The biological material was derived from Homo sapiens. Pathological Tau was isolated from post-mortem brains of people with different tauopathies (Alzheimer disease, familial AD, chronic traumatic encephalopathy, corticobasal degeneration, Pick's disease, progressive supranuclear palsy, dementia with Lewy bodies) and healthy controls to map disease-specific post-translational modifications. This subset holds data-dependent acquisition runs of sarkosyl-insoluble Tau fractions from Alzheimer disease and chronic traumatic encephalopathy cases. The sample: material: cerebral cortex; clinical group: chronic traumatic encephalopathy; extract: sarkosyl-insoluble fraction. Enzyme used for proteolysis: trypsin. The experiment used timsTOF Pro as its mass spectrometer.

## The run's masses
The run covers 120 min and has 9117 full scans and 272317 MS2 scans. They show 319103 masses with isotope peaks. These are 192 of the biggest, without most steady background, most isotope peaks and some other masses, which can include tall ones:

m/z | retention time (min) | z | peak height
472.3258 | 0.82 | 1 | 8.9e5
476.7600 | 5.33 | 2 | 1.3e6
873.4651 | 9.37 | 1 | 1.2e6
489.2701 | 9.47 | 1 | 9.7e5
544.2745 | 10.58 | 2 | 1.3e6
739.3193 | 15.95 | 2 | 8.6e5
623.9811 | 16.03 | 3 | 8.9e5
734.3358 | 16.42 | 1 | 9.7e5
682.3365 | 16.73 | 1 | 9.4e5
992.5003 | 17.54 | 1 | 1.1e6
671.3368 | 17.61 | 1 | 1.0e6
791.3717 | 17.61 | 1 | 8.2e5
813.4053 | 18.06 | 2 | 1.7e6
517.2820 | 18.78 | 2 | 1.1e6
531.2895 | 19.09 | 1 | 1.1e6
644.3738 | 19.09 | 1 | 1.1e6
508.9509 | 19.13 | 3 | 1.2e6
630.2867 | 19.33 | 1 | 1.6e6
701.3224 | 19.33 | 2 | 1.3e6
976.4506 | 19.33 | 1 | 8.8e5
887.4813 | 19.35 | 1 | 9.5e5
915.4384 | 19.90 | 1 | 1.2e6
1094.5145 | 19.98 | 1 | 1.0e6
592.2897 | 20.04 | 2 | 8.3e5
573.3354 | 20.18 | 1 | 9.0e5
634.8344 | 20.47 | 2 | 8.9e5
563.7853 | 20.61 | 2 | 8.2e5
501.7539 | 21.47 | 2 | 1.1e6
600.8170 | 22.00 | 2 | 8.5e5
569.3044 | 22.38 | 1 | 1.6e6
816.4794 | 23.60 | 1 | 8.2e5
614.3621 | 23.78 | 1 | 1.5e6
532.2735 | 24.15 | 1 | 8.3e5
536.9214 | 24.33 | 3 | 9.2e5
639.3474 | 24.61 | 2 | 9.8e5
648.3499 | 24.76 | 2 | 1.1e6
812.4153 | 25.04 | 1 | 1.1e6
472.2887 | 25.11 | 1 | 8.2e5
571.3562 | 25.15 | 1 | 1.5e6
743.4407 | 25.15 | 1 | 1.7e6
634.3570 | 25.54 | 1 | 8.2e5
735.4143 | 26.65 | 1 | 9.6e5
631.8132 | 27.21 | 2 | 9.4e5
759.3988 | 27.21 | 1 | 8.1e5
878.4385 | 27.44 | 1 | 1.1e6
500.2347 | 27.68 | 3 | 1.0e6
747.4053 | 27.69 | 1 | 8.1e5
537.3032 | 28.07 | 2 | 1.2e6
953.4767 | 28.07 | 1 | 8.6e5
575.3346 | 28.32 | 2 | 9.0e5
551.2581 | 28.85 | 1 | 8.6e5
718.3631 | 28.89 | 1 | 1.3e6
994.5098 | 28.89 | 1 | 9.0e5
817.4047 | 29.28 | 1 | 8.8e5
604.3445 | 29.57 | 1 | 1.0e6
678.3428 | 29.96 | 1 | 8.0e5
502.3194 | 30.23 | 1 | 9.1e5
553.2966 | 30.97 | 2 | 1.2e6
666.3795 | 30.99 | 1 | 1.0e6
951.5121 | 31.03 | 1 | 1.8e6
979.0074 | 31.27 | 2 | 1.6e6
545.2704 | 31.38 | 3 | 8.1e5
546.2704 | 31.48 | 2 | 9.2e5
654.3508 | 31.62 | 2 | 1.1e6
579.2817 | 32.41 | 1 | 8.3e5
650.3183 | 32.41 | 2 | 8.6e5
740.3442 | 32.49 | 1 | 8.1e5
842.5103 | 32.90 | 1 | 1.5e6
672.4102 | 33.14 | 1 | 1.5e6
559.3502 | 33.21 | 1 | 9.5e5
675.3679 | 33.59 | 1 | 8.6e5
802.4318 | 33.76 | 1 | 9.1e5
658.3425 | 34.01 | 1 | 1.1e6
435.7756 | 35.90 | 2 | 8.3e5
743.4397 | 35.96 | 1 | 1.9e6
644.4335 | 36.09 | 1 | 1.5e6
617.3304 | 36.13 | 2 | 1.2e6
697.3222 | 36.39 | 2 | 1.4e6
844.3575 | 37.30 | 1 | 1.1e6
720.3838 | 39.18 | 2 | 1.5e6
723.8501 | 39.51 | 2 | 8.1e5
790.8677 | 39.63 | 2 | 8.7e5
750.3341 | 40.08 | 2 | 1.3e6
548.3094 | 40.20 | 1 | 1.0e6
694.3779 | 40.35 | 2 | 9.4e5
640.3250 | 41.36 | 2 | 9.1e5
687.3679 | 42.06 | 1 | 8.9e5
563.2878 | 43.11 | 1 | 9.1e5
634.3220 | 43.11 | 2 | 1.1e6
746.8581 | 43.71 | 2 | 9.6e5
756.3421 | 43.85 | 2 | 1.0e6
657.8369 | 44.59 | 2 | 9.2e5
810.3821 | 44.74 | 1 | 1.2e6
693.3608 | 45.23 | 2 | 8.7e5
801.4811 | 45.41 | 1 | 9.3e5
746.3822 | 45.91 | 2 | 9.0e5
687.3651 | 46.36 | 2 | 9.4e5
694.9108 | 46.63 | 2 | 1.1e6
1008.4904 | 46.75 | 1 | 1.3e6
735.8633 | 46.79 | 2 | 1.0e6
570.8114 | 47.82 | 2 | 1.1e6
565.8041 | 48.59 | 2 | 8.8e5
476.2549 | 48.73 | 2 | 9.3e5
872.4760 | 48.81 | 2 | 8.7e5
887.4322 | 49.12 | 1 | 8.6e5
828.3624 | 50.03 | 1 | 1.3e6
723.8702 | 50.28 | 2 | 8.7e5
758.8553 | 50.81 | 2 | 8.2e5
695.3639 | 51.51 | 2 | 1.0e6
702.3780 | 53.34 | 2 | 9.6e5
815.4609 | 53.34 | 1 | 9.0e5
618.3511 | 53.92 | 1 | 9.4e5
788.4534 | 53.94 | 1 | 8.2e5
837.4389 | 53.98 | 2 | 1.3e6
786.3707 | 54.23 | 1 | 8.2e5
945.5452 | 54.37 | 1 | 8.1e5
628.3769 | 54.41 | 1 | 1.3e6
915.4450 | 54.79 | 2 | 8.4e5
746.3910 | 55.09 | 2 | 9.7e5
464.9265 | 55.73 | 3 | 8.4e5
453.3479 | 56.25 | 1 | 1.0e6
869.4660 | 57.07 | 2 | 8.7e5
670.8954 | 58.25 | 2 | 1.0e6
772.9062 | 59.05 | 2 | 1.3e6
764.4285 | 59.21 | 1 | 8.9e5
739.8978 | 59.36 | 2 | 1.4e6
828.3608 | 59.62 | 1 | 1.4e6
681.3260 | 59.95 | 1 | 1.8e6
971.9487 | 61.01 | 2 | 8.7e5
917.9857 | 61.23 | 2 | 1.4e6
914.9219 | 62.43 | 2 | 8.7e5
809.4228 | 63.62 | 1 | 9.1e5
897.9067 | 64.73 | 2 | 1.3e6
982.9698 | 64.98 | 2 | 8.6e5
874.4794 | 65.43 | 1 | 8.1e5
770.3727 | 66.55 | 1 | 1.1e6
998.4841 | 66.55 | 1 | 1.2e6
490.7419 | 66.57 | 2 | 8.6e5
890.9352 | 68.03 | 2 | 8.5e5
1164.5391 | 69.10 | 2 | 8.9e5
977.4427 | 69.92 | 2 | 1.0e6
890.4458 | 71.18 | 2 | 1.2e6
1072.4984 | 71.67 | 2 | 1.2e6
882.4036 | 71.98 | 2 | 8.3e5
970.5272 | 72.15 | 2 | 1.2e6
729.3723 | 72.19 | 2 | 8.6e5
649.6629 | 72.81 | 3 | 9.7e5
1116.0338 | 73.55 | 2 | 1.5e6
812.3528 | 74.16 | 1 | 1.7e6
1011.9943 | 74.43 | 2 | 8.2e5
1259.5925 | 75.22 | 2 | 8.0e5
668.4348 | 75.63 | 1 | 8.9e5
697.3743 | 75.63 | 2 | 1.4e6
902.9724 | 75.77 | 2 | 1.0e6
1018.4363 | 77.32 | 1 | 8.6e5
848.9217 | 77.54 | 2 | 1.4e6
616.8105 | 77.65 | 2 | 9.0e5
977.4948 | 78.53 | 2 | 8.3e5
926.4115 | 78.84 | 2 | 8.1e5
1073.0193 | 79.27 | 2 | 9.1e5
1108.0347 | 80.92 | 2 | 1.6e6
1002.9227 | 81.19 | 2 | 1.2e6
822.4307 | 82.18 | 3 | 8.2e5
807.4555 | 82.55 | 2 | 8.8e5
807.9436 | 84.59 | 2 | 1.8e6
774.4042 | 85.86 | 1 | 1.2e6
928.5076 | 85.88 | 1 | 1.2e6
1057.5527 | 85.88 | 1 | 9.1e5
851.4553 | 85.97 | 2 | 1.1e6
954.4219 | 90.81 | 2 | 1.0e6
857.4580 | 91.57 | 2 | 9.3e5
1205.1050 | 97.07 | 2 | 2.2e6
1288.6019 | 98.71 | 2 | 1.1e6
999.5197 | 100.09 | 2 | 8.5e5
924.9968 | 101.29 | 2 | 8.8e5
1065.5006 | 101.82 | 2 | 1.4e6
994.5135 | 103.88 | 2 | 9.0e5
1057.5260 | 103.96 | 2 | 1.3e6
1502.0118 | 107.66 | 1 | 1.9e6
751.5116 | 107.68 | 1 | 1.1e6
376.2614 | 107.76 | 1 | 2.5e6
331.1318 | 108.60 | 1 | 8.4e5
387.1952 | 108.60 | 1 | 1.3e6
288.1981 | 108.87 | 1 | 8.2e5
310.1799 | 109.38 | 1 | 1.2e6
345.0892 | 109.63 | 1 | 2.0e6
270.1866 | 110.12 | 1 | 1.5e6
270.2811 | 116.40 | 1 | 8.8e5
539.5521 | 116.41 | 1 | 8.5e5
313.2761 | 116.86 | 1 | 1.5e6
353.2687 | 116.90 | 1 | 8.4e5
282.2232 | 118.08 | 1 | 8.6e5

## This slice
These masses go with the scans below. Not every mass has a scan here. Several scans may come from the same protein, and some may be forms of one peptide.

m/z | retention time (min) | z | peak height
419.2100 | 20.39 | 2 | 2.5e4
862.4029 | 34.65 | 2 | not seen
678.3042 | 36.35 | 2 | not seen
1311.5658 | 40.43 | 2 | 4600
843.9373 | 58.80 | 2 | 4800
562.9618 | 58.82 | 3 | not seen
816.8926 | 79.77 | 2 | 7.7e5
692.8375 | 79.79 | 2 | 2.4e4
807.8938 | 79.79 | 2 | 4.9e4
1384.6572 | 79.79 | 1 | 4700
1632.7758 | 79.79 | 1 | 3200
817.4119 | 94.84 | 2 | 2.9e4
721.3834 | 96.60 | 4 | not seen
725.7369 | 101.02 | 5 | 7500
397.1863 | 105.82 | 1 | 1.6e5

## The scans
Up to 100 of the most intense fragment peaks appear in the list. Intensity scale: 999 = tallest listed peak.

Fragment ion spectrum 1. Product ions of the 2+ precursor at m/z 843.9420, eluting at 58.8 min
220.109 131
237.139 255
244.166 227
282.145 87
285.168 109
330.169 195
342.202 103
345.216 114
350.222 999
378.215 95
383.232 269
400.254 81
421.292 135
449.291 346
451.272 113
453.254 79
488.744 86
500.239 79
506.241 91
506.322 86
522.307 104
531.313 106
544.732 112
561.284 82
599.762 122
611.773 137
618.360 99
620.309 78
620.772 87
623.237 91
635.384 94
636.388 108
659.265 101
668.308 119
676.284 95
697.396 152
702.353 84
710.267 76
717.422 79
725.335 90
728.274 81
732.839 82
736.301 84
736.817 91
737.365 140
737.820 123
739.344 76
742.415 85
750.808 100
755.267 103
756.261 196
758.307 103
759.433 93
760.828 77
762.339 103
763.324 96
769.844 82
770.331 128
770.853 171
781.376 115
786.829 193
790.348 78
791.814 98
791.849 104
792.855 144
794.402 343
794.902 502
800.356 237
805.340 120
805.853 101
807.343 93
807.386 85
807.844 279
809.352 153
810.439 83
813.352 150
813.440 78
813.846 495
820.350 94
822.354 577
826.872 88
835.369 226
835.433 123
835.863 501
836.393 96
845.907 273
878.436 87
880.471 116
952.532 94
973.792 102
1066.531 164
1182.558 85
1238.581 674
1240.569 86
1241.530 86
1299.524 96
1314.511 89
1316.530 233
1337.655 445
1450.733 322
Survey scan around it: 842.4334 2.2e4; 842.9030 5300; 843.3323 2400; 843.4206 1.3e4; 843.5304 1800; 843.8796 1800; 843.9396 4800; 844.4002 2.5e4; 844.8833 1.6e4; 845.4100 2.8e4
Best match: VHLVGDDAAC[Propionamide]IAYIR 0.99
Source protein: Calcium/calmodulin-dependent protein kinase type II subunit delta (CAMK2D, Q13557)
Fragment annotation: 451.272 y3 +YIR; 522.307 y4 +A; 635.384 y5 +I; 880.471 y7 +AC[Propionamide]; 1066.531 y9 +DA; 1238.581 y11 +GD; 1337.655 y12 +V; 1450.733 y13 +L; 794.402 y14++ +H; 237.139 b2 +VH; 350.222 b3 +L; 449.291 b4 +V; 807.386 b8; 878.436 b9 +A; 618.360 y5-NH3; 421.292 a4; 835.433 precursor-NH3++; 794.902 y14++ isotope

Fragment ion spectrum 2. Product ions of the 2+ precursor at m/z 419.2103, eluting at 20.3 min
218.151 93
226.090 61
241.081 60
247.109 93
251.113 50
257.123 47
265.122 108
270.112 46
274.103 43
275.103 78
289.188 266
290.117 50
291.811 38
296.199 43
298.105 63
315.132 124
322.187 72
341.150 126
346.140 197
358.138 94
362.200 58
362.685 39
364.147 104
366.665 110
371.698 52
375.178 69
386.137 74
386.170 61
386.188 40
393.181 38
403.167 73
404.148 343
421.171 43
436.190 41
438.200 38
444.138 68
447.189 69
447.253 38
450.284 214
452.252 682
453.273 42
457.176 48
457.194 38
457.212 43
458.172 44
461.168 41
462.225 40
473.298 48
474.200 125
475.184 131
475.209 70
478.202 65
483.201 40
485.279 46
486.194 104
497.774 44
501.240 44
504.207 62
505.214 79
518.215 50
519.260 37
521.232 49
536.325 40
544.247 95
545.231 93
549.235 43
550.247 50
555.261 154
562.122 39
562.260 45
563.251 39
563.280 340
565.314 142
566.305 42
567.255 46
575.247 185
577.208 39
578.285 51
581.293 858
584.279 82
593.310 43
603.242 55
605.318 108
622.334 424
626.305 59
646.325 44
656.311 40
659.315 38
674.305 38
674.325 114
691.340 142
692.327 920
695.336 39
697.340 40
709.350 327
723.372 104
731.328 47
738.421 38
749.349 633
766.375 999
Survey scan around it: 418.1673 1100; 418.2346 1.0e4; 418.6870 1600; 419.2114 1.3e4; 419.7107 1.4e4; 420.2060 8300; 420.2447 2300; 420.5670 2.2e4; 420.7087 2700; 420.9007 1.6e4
Best match: AGQEYAAK 0.99
Source protein: Calcium/calmodulin-dependent protein kinase type II subunit alpha (CAMK2A, Q9UQM7)
Fragment annotation: 218.151 y2 +AK; 289.188 y3 +A; 452.252 y4 +Y; 581.293 y5 +E; 709.350 y6 +Q; 766.375 y7 +G; 257.123 b3 +AGQ; 386.170 b4 +E; 549.235 b5 +Y; 563.280 y5-H2O; 691.340 y6-H2O; 692.327 y6-NH3; 749.349 y7-NH3; 375.178 y7-NH3++; 603.242 b6-NH3; 315.132 internal GQE; 421.171 internal QEY

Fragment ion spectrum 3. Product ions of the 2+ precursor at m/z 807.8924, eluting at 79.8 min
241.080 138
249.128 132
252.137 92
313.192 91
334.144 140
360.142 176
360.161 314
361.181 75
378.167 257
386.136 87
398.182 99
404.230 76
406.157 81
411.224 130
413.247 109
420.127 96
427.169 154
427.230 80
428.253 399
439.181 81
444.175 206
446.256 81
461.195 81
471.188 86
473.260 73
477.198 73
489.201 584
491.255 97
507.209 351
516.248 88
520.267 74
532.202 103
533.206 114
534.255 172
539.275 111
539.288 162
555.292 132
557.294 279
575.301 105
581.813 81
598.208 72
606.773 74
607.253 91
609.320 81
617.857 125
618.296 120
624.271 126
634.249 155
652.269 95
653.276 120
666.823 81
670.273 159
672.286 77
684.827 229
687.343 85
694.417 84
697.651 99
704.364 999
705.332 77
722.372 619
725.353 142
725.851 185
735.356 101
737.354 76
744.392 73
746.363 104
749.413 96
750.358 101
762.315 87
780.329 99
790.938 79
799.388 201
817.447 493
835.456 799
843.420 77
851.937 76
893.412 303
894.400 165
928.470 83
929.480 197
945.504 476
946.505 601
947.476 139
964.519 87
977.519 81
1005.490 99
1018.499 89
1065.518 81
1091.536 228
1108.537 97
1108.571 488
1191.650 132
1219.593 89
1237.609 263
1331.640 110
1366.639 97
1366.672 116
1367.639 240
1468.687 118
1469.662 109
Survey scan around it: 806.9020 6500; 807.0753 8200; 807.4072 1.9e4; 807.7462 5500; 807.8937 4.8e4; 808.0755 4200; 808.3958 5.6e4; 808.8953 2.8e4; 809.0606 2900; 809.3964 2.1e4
Best match: no reliable match

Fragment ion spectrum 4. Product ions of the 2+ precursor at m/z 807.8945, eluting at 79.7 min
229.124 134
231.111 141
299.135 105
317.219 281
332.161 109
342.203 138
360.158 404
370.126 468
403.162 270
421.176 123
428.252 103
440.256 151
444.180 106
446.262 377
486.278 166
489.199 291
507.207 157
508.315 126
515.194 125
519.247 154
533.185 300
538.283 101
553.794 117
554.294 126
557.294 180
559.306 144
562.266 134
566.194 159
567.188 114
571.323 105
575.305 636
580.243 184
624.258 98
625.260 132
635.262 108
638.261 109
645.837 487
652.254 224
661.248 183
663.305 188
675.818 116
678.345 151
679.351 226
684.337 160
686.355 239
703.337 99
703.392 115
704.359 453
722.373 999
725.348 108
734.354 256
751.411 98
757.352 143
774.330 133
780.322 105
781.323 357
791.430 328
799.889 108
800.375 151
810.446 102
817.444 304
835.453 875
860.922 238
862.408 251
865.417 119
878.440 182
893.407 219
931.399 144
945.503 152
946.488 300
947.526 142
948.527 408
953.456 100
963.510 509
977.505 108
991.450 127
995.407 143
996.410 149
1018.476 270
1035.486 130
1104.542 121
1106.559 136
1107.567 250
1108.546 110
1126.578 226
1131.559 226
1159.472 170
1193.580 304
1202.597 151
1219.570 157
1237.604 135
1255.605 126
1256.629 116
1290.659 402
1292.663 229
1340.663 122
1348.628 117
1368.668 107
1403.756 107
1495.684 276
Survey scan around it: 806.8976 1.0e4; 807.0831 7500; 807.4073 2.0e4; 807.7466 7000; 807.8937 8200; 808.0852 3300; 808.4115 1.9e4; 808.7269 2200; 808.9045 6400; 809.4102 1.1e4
Best match: FTEE[Dehydrated]YQLFEELGK 0.40 / FTE[Dehydrated]EYQLFEELGK 0.25 / FT[Dehydrated]EEYQLFEELGK 0.20
Source protein: Calcium/calmodulin-dependent protein kinase type II subunit alpha (CAMK2A, Q9UQM7)
Fragment annotation, assuming the first: 317.219 y3 +LGK; 446.262 y4 +E; 575.305 y5 +E; 722.373 y6 +F; 835.453 y7 +L; 963.510 y8 +Q; 1126.578 y9 +Y; 1237.604 y10 +E[Dehydrated]; 734.354 y12++ +TE; 489.199 b4; 780.322 b6 +YQ; 893.407 b7 +L; 428.252 y4-H2O; 557.294 y5-H2O; 704.359 y6-H2O; 817.444 y7-H2O; 945.503 y8-H2O; 946.488 y8-NH3; 725.348 y12-H2O++; 231.111 b2-H2O; 360.158 b3-H2O; 403.162 internal E[Dehydrated]YQ; 519.247 internal LFEE

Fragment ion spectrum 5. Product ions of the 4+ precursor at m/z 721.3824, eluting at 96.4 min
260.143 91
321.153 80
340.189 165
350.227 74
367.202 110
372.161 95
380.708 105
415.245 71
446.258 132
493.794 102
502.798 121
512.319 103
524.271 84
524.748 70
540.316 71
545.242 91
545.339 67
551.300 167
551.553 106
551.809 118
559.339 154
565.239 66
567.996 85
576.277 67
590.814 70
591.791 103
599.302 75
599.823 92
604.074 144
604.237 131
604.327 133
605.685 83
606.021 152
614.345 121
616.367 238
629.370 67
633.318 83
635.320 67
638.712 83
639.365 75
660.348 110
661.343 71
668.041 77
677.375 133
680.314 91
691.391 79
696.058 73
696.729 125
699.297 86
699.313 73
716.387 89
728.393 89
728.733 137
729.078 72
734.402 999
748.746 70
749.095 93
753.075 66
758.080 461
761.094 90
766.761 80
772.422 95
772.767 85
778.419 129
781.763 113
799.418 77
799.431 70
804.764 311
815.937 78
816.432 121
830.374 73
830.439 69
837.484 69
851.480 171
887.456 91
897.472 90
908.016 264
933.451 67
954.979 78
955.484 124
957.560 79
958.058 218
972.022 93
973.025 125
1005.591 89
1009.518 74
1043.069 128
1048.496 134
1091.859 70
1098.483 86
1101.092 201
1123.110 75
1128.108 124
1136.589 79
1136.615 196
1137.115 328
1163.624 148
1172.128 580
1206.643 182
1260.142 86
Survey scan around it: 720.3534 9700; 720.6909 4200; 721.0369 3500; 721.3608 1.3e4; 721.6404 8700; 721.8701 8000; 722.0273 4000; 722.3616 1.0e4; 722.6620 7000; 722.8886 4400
Best match: SNKPIHTIILNPHVHLVGDDAAC[Propionamide]IAY 0.99
Source protein: Calcium/calmodulin-dependent protein kinase type II subunit delta (CAMK2D, Q13557)
Fragment annotation: 540.316 b5; 677.375 b6 +H; 778.419 b7 +T; 260.143 b7+++; 446.258 b8++ +I; 502.798 b9++ +I; 559.339 b10++ +L; 616.367 b11++ +N; 851.480 b15++; 567.996 b15+++; 908.016 b16++ +L; 605.685 b16+++; 957.560 b17++ +V; 638.712 b17+++; 696.058 b19+++ +GD; 1101.092 b20++ +D; 734.402 b20+++; 1136.615 b21++ +A; 758.080 b21+++; 1172.128 b22++ +A; 781.763 b22+++; 660.348 b6-NH3; 380.708 b7-H2O++; 493.794 b9-H2O++; 1128.108 b21-NH3++; 1163.624 b22-NH3++; 512.319 a5; 606.021 b16+++ isotope; 1137.115 b21++ isotope

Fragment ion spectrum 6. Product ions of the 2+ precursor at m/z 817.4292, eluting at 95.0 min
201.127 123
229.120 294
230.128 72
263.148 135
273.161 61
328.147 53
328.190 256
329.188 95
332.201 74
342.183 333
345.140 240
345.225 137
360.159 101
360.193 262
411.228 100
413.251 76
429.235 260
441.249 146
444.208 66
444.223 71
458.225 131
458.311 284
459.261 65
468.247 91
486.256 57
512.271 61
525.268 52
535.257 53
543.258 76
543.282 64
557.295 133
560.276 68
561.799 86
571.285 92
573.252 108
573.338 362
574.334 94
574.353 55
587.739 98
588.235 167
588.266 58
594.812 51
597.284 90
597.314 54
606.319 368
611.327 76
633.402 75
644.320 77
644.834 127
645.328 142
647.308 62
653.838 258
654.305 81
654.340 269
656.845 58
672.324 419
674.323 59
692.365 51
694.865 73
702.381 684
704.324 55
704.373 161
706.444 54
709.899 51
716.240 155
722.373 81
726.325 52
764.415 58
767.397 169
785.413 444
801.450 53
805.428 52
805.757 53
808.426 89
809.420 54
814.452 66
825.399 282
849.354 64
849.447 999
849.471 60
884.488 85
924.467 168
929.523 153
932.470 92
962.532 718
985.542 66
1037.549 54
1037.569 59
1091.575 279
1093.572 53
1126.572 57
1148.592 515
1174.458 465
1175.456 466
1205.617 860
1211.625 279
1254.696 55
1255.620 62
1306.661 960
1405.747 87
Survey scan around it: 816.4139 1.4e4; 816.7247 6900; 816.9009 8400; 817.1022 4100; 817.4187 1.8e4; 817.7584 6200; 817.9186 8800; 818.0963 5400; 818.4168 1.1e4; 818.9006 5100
Best match: DLVTGGELFEDIVAR 0.99
Source protein: Calcium/calmodulin-dependent protein kinase type II subunit alpha (CAMK2A, Q9UQM7) (or a close relative)
Fragment annotation: 345.225 y3 +VAR; 458.311 y4 +I; 573.338 y5 +D; 702.381 y6 +E; 849.447 y7 +F; 962.532 y8 +L; 1091.575 y9 +E; 1148.592 y10 +G; 1205.617 y11 +G; 1306.661 y12 +T; 653.838 y12++; 1405.747 y13 +V; 229.120 b2 +DL; 328.190 b3 +V; 429.235 b4 +T; 486.256 b5 +G; 543.282 b6 +G; 672.324 b7 +E; 785.413 b8 +L; 932.470 b9 +F; 644.834 y12-H2O++; 645.328 y12-NH3++; 694.865 y13-NH3++; 411.228 b4-H2O; 468.247 b5-H2O; 525.268 b6-H2O; 654.305 b7-H2O; 767.397 b8-H2O; 201.127 a2; 808.426 precursor-H2O++; 345.140 internal TGGE; 654.340 y12++ isotope

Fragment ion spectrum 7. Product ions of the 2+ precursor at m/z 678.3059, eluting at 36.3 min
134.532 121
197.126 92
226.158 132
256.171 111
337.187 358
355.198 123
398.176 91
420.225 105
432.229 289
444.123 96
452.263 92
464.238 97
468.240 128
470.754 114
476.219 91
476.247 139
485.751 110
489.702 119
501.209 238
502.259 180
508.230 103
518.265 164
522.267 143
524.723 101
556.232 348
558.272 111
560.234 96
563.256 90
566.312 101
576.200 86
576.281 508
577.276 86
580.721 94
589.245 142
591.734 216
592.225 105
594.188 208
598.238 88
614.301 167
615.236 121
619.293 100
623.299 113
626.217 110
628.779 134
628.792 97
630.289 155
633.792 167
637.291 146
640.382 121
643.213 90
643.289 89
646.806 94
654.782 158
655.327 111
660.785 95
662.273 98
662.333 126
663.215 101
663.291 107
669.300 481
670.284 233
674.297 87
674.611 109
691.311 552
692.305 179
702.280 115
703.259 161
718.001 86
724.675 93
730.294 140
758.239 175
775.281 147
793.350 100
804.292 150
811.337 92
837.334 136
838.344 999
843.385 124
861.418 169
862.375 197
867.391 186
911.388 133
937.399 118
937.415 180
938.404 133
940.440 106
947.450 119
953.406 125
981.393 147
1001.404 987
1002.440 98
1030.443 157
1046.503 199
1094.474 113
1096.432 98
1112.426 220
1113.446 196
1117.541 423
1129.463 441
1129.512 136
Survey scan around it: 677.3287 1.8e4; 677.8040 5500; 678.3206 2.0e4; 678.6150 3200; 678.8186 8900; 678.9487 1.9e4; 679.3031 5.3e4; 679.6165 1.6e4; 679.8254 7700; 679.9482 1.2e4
Best match: [Formyl]-LTQYMDGSGMPK 0.30
Source protein: Calcium/calmodulin-dependent protein kinase type II subunit delta (CAMK2D, Q13557), if the peptide is right
Fragment annotation: 432.229 y4; 576.281 y6 +GS; 691.311 y7 +D; 837.334 b7; 981.393 b9 +SG; 1112.426 b10 +M; 558.272 y6-H2O; 1096.432 y10-NH3; 953.406 a9; 669.300 precursor-H2O++

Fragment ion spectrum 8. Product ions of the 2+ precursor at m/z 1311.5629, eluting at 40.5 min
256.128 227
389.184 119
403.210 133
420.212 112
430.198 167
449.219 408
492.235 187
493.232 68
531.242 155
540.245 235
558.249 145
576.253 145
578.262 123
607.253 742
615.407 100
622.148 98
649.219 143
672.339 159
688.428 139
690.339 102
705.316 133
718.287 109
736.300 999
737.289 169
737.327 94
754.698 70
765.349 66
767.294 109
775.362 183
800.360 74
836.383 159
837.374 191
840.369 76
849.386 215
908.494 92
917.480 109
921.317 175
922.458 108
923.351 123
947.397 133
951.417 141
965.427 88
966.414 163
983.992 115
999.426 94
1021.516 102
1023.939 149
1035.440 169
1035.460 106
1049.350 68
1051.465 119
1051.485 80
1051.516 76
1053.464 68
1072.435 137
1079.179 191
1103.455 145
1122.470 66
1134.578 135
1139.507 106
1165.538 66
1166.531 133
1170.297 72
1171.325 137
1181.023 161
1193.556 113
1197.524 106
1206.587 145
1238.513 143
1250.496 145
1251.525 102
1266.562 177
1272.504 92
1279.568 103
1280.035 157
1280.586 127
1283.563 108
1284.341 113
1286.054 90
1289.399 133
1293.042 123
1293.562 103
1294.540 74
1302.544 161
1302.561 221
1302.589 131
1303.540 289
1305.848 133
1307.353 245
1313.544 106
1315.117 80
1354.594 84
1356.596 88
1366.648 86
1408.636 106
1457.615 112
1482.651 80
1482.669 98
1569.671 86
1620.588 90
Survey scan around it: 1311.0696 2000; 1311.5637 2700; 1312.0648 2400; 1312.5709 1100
Best match: SSSSVQ[Deamidated]LM[Oxidation]ESSESTNTTIEDEDTK 0.90
Source protein: a variant or close relative of Calcium/calmodulin-dependent protein kinase type II subunit alpha (CAMK2A, Q9UQM7)
Fragment annotation: 492.235 y4; 607.253 y5 +D; 736.300 y6 +E; 849.386 y7 +I; 1051.485 y9 +TT; 1165.538 y10 +N; 1266.562 y11 +T; 1482.651 y13 +ES; 1569.671 y14 +S; 1181.023 y21++; 690.339 b7; 837.374 b8 +M[Oxidation]; 966.414 b9 +E; 1053.464 b10 +S; 1457.615 b14; 718.287 y6-H2O; 430.198 b5-H2O; 1035.440 b10-H2O; 1122.470 b11-H2O; 1251.525 b12-H2O; 1279.568 precursor-CH4SO++; 1302.561 precursor-H2O++

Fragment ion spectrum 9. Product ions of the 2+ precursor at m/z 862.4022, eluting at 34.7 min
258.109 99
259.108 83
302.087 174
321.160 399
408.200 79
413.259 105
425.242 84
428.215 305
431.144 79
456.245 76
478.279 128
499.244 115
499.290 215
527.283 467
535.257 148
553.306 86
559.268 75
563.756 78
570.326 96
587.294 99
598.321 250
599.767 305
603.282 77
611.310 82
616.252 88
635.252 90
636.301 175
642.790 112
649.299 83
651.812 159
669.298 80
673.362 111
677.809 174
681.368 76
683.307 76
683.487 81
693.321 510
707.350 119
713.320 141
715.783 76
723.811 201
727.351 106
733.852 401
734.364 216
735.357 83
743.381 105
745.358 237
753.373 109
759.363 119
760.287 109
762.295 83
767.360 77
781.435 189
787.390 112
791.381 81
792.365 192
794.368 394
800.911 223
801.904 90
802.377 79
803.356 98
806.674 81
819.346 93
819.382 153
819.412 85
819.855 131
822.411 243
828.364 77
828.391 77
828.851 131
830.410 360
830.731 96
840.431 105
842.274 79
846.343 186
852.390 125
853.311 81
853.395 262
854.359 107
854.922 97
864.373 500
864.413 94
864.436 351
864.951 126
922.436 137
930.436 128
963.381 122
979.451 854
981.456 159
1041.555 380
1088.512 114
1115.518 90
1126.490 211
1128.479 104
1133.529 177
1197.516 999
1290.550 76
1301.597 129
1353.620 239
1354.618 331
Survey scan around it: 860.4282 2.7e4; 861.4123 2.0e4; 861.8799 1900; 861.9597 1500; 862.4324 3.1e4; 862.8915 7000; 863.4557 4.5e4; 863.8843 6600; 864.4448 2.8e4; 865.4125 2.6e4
Best match: AADIGVAM[Oxidation]GQTGTDVC[Propionamide]K 0.99
Source protein: Calcium-transporting ATPase type 2C member 1 (ATP2C1, P98194)
Fragment annotation: 321.160 y2 +C[Propionamide]K; 535.257 y4 +DV; 636.301 y5 +T; 693.321 y6 +G; 794.368 y7 +T; 922.436 y8 +Q; 979.451 y9 +G; 1126.490 y10 +M[Oxidation]; 563.756 y10++; 1197.516 y11 +A; 1353.620 y13 +GV; 733.852 y14++ +I; 791.381 y15++ +D; 258.109 b3 +AAD; 428.215 b5 +IG; 527.283 b6 +V; 598.321 b7 +A; 745.358 b8 +M[Oxidation]; 802.377 b9 +G; 930.436 b10 +Q; 1088.512 b12 +TG; 1133.529 y11-CH4SO; 727.351 b8-H2O; 499.290 a6; 570.326 a7; 830.410 precursor-CH4SO++; 853.395 precursor-H2O++; 1354.618 y13 isotope

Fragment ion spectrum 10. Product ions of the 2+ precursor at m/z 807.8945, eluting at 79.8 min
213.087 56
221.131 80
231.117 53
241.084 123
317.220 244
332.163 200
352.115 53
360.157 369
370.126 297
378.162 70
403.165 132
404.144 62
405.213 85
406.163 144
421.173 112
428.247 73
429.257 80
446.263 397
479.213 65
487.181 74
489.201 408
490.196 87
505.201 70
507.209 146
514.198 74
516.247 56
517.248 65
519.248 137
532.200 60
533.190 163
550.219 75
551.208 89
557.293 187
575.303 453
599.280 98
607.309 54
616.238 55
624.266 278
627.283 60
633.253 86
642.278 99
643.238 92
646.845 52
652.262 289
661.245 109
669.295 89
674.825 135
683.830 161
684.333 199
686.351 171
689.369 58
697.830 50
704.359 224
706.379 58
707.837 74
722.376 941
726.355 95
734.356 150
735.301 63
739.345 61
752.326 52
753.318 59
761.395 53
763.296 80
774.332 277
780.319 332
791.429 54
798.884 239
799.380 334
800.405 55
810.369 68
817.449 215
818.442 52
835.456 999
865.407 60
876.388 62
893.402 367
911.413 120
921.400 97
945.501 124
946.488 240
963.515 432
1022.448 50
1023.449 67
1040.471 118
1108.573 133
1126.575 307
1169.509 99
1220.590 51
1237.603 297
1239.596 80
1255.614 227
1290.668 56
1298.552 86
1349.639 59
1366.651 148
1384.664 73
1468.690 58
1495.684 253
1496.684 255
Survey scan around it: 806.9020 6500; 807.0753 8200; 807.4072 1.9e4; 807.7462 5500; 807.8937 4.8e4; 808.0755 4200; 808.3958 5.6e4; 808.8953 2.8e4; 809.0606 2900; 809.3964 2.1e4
Best match: FTEE[Dehydrated]YQLFEELGK 0.45 / FT[Dehydrated]EEYQLFEELGK 0.30 / FTE[Dehydrated]EYQLFEELGK 0.10
Source protein: Calcium/calmodulin-dependent protein kinase type II subunit alpha (CAMK2A, Q9UQM7)
Fragment annotation, assuming the first: 317.220 y3 +LGK; 446.263 y4 +E; 575.303 y5 +E; 722.376 y6 +F; 835.456 y7 +L; 963.515 y8 +Q; 1126.575 y9 +Y; 1237.603 y10 +E[Dehydrated]; 1366.651 y11 +E; 683.830 y11++; 734.356 y12++ +T; 378.162 b3 +FTE; 489.201 b4 +E[Dehydrated]; 652.262 b5 +Y; 780.319 b6 +Q; 893.402 b7 +L; 1040.471 b8 +F; 1169.509 b9 +E; 1298.552 b10 +E; 1468.690 b12 +LG; 428.247 y4-H2O; 557.293 y5-H2O; 704.359 y6-H2O; 817.449 y7-H2O; 818.442 y7-NH3; 945.501 y8-H2O; 946.488 y8-NH3; 1108.573 y9-H2O; 1220.590 y10-NH3; 1349.639 y11-NH3; 674.825 y11-H2O++; 231.117 b2-H2O; 360.157 b3-H2O; 763.296 b6-NH3; 876.388 b7-NH3; 1022.448 b8-H2O; 1023.449 b8-NH3; 221.131 a2; 624.266 a5; 752.326 a6; 865.407 a7; 798.884 precursor-H2O++; 799.380 precursor-NH3++; 213.087 internal EE[Dehydrated]-CO; 241.084 internal EE[Dehydrated]; 404.144 internal EE[Dehydrated]Y; 405.213 internal YQL; 406.163 internal FEE; 516.247 internal E[Dehydrated]YQL; 519.248 internal LFEE; 532.200 internal EE[Dehydrated]YQ; 684.333 y11++ isotope

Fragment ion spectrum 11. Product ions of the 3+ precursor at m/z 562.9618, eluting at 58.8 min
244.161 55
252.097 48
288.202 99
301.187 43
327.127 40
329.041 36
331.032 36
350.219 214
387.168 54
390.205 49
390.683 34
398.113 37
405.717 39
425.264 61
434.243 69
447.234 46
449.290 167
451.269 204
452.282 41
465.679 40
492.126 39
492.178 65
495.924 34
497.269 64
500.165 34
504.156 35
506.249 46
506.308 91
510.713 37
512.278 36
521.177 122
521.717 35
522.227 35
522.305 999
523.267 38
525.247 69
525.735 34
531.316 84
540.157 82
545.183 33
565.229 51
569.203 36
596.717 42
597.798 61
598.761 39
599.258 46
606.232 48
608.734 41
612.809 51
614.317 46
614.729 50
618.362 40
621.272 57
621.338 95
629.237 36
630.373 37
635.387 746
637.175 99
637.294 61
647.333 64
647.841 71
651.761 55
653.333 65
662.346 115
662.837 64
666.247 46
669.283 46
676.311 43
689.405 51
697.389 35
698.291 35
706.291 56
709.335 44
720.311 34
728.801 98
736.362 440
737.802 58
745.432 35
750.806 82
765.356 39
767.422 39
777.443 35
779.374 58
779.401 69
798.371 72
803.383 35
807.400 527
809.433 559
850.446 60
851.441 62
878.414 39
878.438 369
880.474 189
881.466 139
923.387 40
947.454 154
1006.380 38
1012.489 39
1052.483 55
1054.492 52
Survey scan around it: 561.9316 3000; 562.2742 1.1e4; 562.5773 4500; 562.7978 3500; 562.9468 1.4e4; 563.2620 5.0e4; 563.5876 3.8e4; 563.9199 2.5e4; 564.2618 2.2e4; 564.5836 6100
The same neutral mass as scan 1, in a different charge state and at about the same time. Shared peaks include that scan's b3, b4, b8, b9, y3, y4, y5 and y7.
Best match: VHLVGDDAAC[Propionamide]IAYIR 0.99
Source protein: Calcium/calmodulin-dependent protein kinase type II subunit delta (CAMK2D, Q13557)
Fragment annotation: 288.202 y2 +IR; 451.269 y3 +Y; 522.305 y4 +A; 635.387 y5 +I; 809.433 y6 +C[Propionamide]; 880.474 y7 +A; 350.219 b3 +VHL; 449.290 b4 +V; 506.308 b5 +G; 621.338 b6 +D; 736.362 b7 +D; 807.400 b8 +A; 878.438 b9 +A; 1052.483 b10 +C[Propionamide]; 434.243 y3-NH3; 618.362 y5-NH3; 779.401 a8; 850.446 a9

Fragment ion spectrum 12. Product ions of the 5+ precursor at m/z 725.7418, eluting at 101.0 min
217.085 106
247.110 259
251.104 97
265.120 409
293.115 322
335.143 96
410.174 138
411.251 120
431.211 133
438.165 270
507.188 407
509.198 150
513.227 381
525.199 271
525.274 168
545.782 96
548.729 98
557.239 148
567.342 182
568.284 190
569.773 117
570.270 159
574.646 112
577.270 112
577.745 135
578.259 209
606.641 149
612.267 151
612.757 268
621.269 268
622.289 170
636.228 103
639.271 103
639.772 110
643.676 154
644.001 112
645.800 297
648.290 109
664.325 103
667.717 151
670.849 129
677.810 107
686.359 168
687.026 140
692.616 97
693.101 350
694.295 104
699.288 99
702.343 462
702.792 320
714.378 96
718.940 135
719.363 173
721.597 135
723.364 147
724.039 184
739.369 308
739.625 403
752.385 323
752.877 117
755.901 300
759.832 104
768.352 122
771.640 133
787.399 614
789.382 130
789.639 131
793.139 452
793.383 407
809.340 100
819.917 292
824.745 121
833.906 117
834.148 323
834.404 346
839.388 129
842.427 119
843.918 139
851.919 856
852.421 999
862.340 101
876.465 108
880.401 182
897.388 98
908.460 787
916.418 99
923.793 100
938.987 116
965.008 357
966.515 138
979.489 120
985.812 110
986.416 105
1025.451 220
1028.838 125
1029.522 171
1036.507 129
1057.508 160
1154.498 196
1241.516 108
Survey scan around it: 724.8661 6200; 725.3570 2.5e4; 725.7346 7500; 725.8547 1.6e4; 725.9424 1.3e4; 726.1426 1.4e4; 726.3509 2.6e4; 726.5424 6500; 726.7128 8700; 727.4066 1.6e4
Best match: EYYSEADASHC[Propionamide]IQQILEAVLHC[Propionamide]HQM[Oxidation]GVVHR 0.99
Source protein: Calcium/calmodulin-dependent protein kinase type II subunit alpha (CAMK2A, Q9UQM7) (or a close relative)
Fragment annotation: 411.251 y3 +VHR; 567.342 y5 +GV; 714.378 y6 +M[Oxidation]; 842.427 y7 +Q; 979.489 y8 +H; 577.270 y9++ +C[Propionamide]; 645.800 y10++ +H; 702.343 y11++ +L; 787.399 y13++ +AV; 525.274 y13+++; 851.919 y14++ +E; 568.284 y14+++; 908.460 y15++ +L; 965.008 y16++ +I; 643.676 y16+++; 686.359 y17+++ +Q; 824.745 y20+++ +C[Propionamide]IQ; 293.115 b2 +EY; 819.917 y14-CH4SO++; 876.465 y15-CH4SO++; 438.165 b3-H2O; 525.199 b4-H2O; 265.120 a2; 852.421 y14++ isotope

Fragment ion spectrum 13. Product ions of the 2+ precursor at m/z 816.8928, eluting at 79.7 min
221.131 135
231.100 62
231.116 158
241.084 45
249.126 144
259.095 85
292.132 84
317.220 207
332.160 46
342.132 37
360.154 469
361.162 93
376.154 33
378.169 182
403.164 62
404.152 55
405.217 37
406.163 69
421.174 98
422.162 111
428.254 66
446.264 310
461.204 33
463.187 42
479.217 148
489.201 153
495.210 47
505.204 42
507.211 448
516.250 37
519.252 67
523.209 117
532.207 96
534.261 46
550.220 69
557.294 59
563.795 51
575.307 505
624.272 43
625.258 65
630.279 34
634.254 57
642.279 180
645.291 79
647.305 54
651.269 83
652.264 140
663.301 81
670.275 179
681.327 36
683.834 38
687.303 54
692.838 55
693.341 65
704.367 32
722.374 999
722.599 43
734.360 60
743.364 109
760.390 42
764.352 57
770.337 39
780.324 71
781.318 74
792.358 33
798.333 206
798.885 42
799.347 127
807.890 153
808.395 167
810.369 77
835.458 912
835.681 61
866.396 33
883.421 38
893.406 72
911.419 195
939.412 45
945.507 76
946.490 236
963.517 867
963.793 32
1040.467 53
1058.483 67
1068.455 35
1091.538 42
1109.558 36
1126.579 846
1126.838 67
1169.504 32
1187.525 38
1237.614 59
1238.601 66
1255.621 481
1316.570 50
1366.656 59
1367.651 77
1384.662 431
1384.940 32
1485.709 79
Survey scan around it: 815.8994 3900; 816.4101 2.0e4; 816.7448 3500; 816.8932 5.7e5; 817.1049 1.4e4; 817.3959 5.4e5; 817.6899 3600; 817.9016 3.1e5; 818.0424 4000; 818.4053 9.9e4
Best match: FTEEYQLFEELGK 0.99
Source protein: Calcium/calmodulin-dependent protein kinase type II subunit alpha (CAMK2A, Q9UQM7)
Fragment annotation: 317.220 y3 +LGK; 446.264 y4 +E; 575.307 y5 +E; 722.374 y6 +F; 835.458 y7 +L; 963.517 y8 +Q; 1126.579 y9 +Y; 563.795 y9++; 1255.621 y10 +E; 1384.662 y11 +E; 692.838 y11++; 1485.709 y12 +T; 743.364 y12++; 249.126 b2 +FT; 378.169 b3 +E; 507.211 b4 +E; 670.275 b5 +Y; 798.333 b6 +Q; 911.419 b7 +L; 1058.483 b8 +F; 1187.525 b9 +E; 1316.570 b10 +E; 428.254 y4-H2O; 557.294 y5-H2O; 704.367 y6-H2O; 945.507 y8-H2O; 946.490 y8-NH3; 1109.558 y9-NH3; 1237.614 y10-H2O; 1238.601 y10-NH3; 1366.656 y11-H2O; 1367.651 y11-NH3; 683.834 y11-H2O++; 734.360 y12-H2O++; 231.116 b2-H2O; 360.154 b3-H2O; 489.201 b4-H2O; 652.264 b5-H2O; 780.324 b6-H2O; 781.318 b6-NH3; 893.406 b7-H2O; 1040.467 b8-H2O; 1169.504 b9-H2O; 221.131 a2; 479.217 a4; 642.279 a5; 770.337 a6; 883.421 a7; 807.890 precursor-H2O++; 808.395 precursor-NH3++; 231.100 internal TE; 241.084 internal EE-H2O; 259.095 internal EE; 292.132 internal YQ; 403.164 internal EYQ-H2O; 405.217 internal YQL; 406.163 internal FEE; 421.174 internal EYQ; 523.209 internal TEEY; 534.261 internal EYQL; 550.220 internal EEYQ; 693.341 y11++ isotope

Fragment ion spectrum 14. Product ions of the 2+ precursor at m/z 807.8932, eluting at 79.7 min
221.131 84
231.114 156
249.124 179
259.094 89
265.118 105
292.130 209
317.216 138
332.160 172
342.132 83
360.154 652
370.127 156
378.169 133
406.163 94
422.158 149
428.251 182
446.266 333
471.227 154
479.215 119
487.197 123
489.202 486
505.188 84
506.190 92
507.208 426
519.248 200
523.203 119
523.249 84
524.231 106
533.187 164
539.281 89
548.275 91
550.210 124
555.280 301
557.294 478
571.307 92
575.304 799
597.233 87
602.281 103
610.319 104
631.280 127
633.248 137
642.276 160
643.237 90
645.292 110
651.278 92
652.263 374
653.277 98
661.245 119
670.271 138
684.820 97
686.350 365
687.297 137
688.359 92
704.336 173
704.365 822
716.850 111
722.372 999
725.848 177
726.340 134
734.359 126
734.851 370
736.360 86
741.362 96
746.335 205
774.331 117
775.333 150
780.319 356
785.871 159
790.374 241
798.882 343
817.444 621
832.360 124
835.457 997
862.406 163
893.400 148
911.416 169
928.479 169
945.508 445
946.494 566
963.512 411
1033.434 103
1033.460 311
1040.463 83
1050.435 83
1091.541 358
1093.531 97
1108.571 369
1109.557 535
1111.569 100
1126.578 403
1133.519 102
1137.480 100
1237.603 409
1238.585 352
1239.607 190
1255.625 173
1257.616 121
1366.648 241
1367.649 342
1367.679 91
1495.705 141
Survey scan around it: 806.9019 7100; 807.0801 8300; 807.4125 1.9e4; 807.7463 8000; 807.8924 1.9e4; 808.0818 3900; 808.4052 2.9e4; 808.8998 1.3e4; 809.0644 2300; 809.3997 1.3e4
Compared with scan 13, the neutral mass is about 18.00 Da lighter. Shared peaks include that scan's b2, b3, b4, b5, b7, y3 and y4. Moved by the same mass: scan 13's y5 to 557.294, y6 to 704.365, y7 to 817.444, y8 to 945.508, y9 to 1108.571.
Best match: FTEEYQLFE[Dehydrated]ELGK 0.50 / FTEEYQLFEE[Dehydrated]LGK 0.20 / FTEE[Dehydrated]YQLFEELGK 0.10
Source protein: Calcium/calmodulin-dependent protein kinase type II subunit alpha (CAMK2A, Q9UQM7), if the peptide is right
Fragment annotation, assuming the first: 317.216 y3 +LGK; 446.266 y4 +E; 557.294 y5 +E[Dehydrated]; 704.365 y6 +F; 817.444 y7 +L; 945.508 y8 +Q; 1108.571 y9 +Y; 1237.603 y10 +E; 1366.648 y11 +E; 734.359 y12++ +T; 249.124 b2 +FT; 378.169 b3 +E; 507.208 b4 +E; 670.271 b5 +Y; 911.416 b7 +QL; 428.251 y4-H2O; 539.281 y5-H2O; 686.350 y6-H2O; 928.479 y8-NH3; 1091.541 y9-NH3; 725.848 y12-NH3++; 231.114 b2-H2O; 360.154 b3-H2O; 489.202 b4-H2O; 652.263 b5-H2O; 780.319 b6-H2O; 893.400 b7-H2O; 1040.463 b8-H2O; 221.131 a2; 479.215 a4; 642.276 a5; 798.882 precursor-H2O++; 422.158 internal EEY; 523.203 internal TEEY; 1367.649 y11 isotope

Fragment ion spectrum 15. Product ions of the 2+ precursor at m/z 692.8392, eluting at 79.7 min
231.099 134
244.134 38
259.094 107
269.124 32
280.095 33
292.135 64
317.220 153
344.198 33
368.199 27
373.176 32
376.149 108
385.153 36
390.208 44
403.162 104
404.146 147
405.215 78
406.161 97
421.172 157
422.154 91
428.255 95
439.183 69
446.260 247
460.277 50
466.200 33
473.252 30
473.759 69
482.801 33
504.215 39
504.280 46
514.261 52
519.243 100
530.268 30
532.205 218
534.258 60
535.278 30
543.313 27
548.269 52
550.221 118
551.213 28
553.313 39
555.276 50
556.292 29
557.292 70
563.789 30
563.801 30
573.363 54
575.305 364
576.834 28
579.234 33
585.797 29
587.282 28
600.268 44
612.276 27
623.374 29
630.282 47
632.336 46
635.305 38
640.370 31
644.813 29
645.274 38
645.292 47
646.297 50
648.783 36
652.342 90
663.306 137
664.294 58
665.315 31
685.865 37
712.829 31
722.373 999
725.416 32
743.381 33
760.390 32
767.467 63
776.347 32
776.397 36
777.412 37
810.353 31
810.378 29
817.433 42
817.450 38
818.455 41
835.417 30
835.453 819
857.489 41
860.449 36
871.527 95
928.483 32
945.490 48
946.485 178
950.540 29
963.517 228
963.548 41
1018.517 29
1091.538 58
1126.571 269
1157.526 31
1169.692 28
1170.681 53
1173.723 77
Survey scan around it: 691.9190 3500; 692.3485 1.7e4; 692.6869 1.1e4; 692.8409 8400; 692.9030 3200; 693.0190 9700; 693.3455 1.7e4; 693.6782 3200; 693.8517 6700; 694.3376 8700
Relative to scan 13, the neutral mass is about 248.11 Da lighter. The two peak together, so the shorter may have broken off the longer in the ion source. Shared peaks include scan 13's y3, y4, y5, y6, y7, y8, y9 and y9++. Shifted by that mass: scan 13's b6 to 550.221 (b4 here), b7 to 663.306 (b5 here), b8 to 810.378 (b6 here).
Best match: EEYQLFEELGK 0.99
Source protein: Calcium/calmodulin-dependent protein kinase type II subunit alpha (CAMK2A, Q9UQM7)
Fragment annotation: 317.220 y3 +LGK; 446.260 y4 +E; 575.305 y5 +E; 722.373 y6 +F; 835.453 y7 +L; 963.517 y8 +Q; 1126.571 y9 +Y; 563.789 y9++; 259.094 b2 +EE; 422.154 b3 +Y; 550.221 b4 +Q; 663.306 b5 +L; 810.378 b6 +F; 428.255 y4-H2O; 557.292 y5-H2O; 817.450 y7-H2O; 945.490 y8-H2O; 946.485 y8-NH3; 473.252 y8-H2O++; 555.276 y9-NH3++; 404.146 b3-H2O; 532.205 b4-H2O; 645.292 b5-H2O; 231.099 a2; 635.305 a5; 403.162 internal EYQ-H2O; 405.215 internal YQL; 406.161 internal FEE; 421.172 internal EYQ; 519.243 internal LFEE; 534.258 internal EYQL

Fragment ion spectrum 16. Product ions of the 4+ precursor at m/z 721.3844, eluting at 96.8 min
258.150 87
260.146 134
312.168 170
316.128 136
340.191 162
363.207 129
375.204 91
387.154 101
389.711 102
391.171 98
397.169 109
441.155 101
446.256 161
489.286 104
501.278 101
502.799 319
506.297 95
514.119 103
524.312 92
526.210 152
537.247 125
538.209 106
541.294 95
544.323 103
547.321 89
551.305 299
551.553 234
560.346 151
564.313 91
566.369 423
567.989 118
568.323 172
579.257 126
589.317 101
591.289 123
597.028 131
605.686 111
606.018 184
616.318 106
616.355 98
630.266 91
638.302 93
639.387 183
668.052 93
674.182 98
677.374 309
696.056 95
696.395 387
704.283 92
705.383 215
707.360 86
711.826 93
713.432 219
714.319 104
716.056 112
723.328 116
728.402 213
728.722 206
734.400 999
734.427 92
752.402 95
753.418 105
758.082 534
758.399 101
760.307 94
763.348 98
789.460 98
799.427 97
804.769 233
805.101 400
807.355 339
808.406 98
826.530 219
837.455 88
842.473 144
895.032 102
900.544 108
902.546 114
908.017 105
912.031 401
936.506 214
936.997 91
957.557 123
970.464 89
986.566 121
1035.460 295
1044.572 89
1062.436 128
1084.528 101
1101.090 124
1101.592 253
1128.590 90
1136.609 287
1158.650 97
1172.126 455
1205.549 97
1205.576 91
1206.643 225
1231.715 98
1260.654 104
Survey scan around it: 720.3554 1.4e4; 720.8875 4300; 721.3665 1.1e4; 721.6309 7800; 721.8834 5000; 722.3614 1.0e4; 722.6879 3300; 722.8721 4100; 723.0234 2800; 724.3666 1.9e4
Same precursor as scan 5 and at about the same time. Recurring here: scan 5's b16+++, b17++, b19+++, b20++, b20+++, b21++, b21+++ and b22++.
Best match: SNKPIHTIILNPHVHLVGDDAAC[Propionamide]IAY 0.99
Source protein: Calcium/calmodulin-dependent protein kinase type II subunit delta (CAMK2D, Q13557)
Fragment annotation: 677.374 b6; 389.711 b7++ +T; 260.146 b7+++; 446.256 b8++ +I; 502.799 b9++ +I; 1231.715 b11 +LN; 616.355 b11++; 489.286 b13+++ +PH; 567.989 b15+++ +VH; 908.017 b16++ +L; 605.686 b16+++; 957.557 b17++ +V; 696.056 b19+++ +GD; 1101.090 b20++ +D; 734.400 b20+++; 1136.609 b21++ +A; 758.082 b21+++; 1172.126 b22++ +A; 312.168 b3-H2O; 986.566 b9-H2O; 842.473 b15-H2O++; 387.154 internal VGDD; 568.323 b15+++ isotope; 606.018 b16+++ isotope; 1101.592 b20++ isotope

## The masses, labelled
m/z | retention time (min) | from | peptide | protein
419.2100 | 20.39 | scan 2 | AGQEYAAK | CAMK2A
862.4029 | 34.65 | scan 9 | AADIGVAM[Oxidation]GQTGTDVC[Propionamide]K | ATP2C1
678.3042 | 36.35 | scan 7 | [Formyl]-LTQYMDGSGMPK (only a guess) | CAMK2D, if the peptide is right
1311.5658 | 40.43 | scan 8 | SSSSVQ[Deamidated]LM[Oxidation]ESSESTNTTIEDEDTK | a variant or close relative of CAMK2A
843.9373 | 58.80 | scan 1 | VHLVGDDAAC[Propionamide]IAYIR | CAMK2D
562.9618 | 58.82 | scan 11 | VHLVGDDAAC[Propionamide]IAYIR | CAMK2D
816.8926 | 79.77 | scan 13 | FTEEYQLFEELGK | CAMK2A
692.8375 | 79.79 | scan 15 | EEYQLFEELGK | CAMK2A
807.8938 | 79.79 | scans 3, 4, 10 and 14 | FTEEYQLFE[Dehydrated]ELGK (uncertain) | CAMK2A, if the peptide is right
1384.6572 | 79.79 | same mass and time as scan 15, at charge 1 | EEYQLFEELGK | CAMK2A
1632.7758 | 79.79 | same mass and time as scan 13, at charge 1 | FTEEYQLFEELGK | CAMK2A
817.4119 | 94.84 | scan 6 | DLVTGGELFEDIVAR | CAMK2A (or a close relative)
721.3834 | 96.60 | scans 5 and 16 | SNKPIHTIILNPHVHLVGDDAAC[Propionamide]IAY | CAMK2D
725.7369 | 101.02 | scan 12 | EYYSEADASHC[Propionamide]IQQILEAVLHC[Propionamide]HQM[Oxidation]GVVHR | CAMK2A (or a close relative)
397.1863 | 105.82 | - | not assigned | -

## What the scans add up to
- Scans 1, 5, 11 and 16: 2 peptides of Calcium/calmodulin-dependent protein kinase type II subunit delta (CAMK2D, Q13557). These scans cover residues 406-433 of its 499 residues. Scan 7 may belong here too.
- Scans 2, 4, 6, 8, 10, 12, 13 and 15: 6 peptides of Calcium/calmodulin-dependent protein kinase type II subunit alpha (CAMK2A, Q9UQM7) or of its close relatives. Scan 14 may belong here too.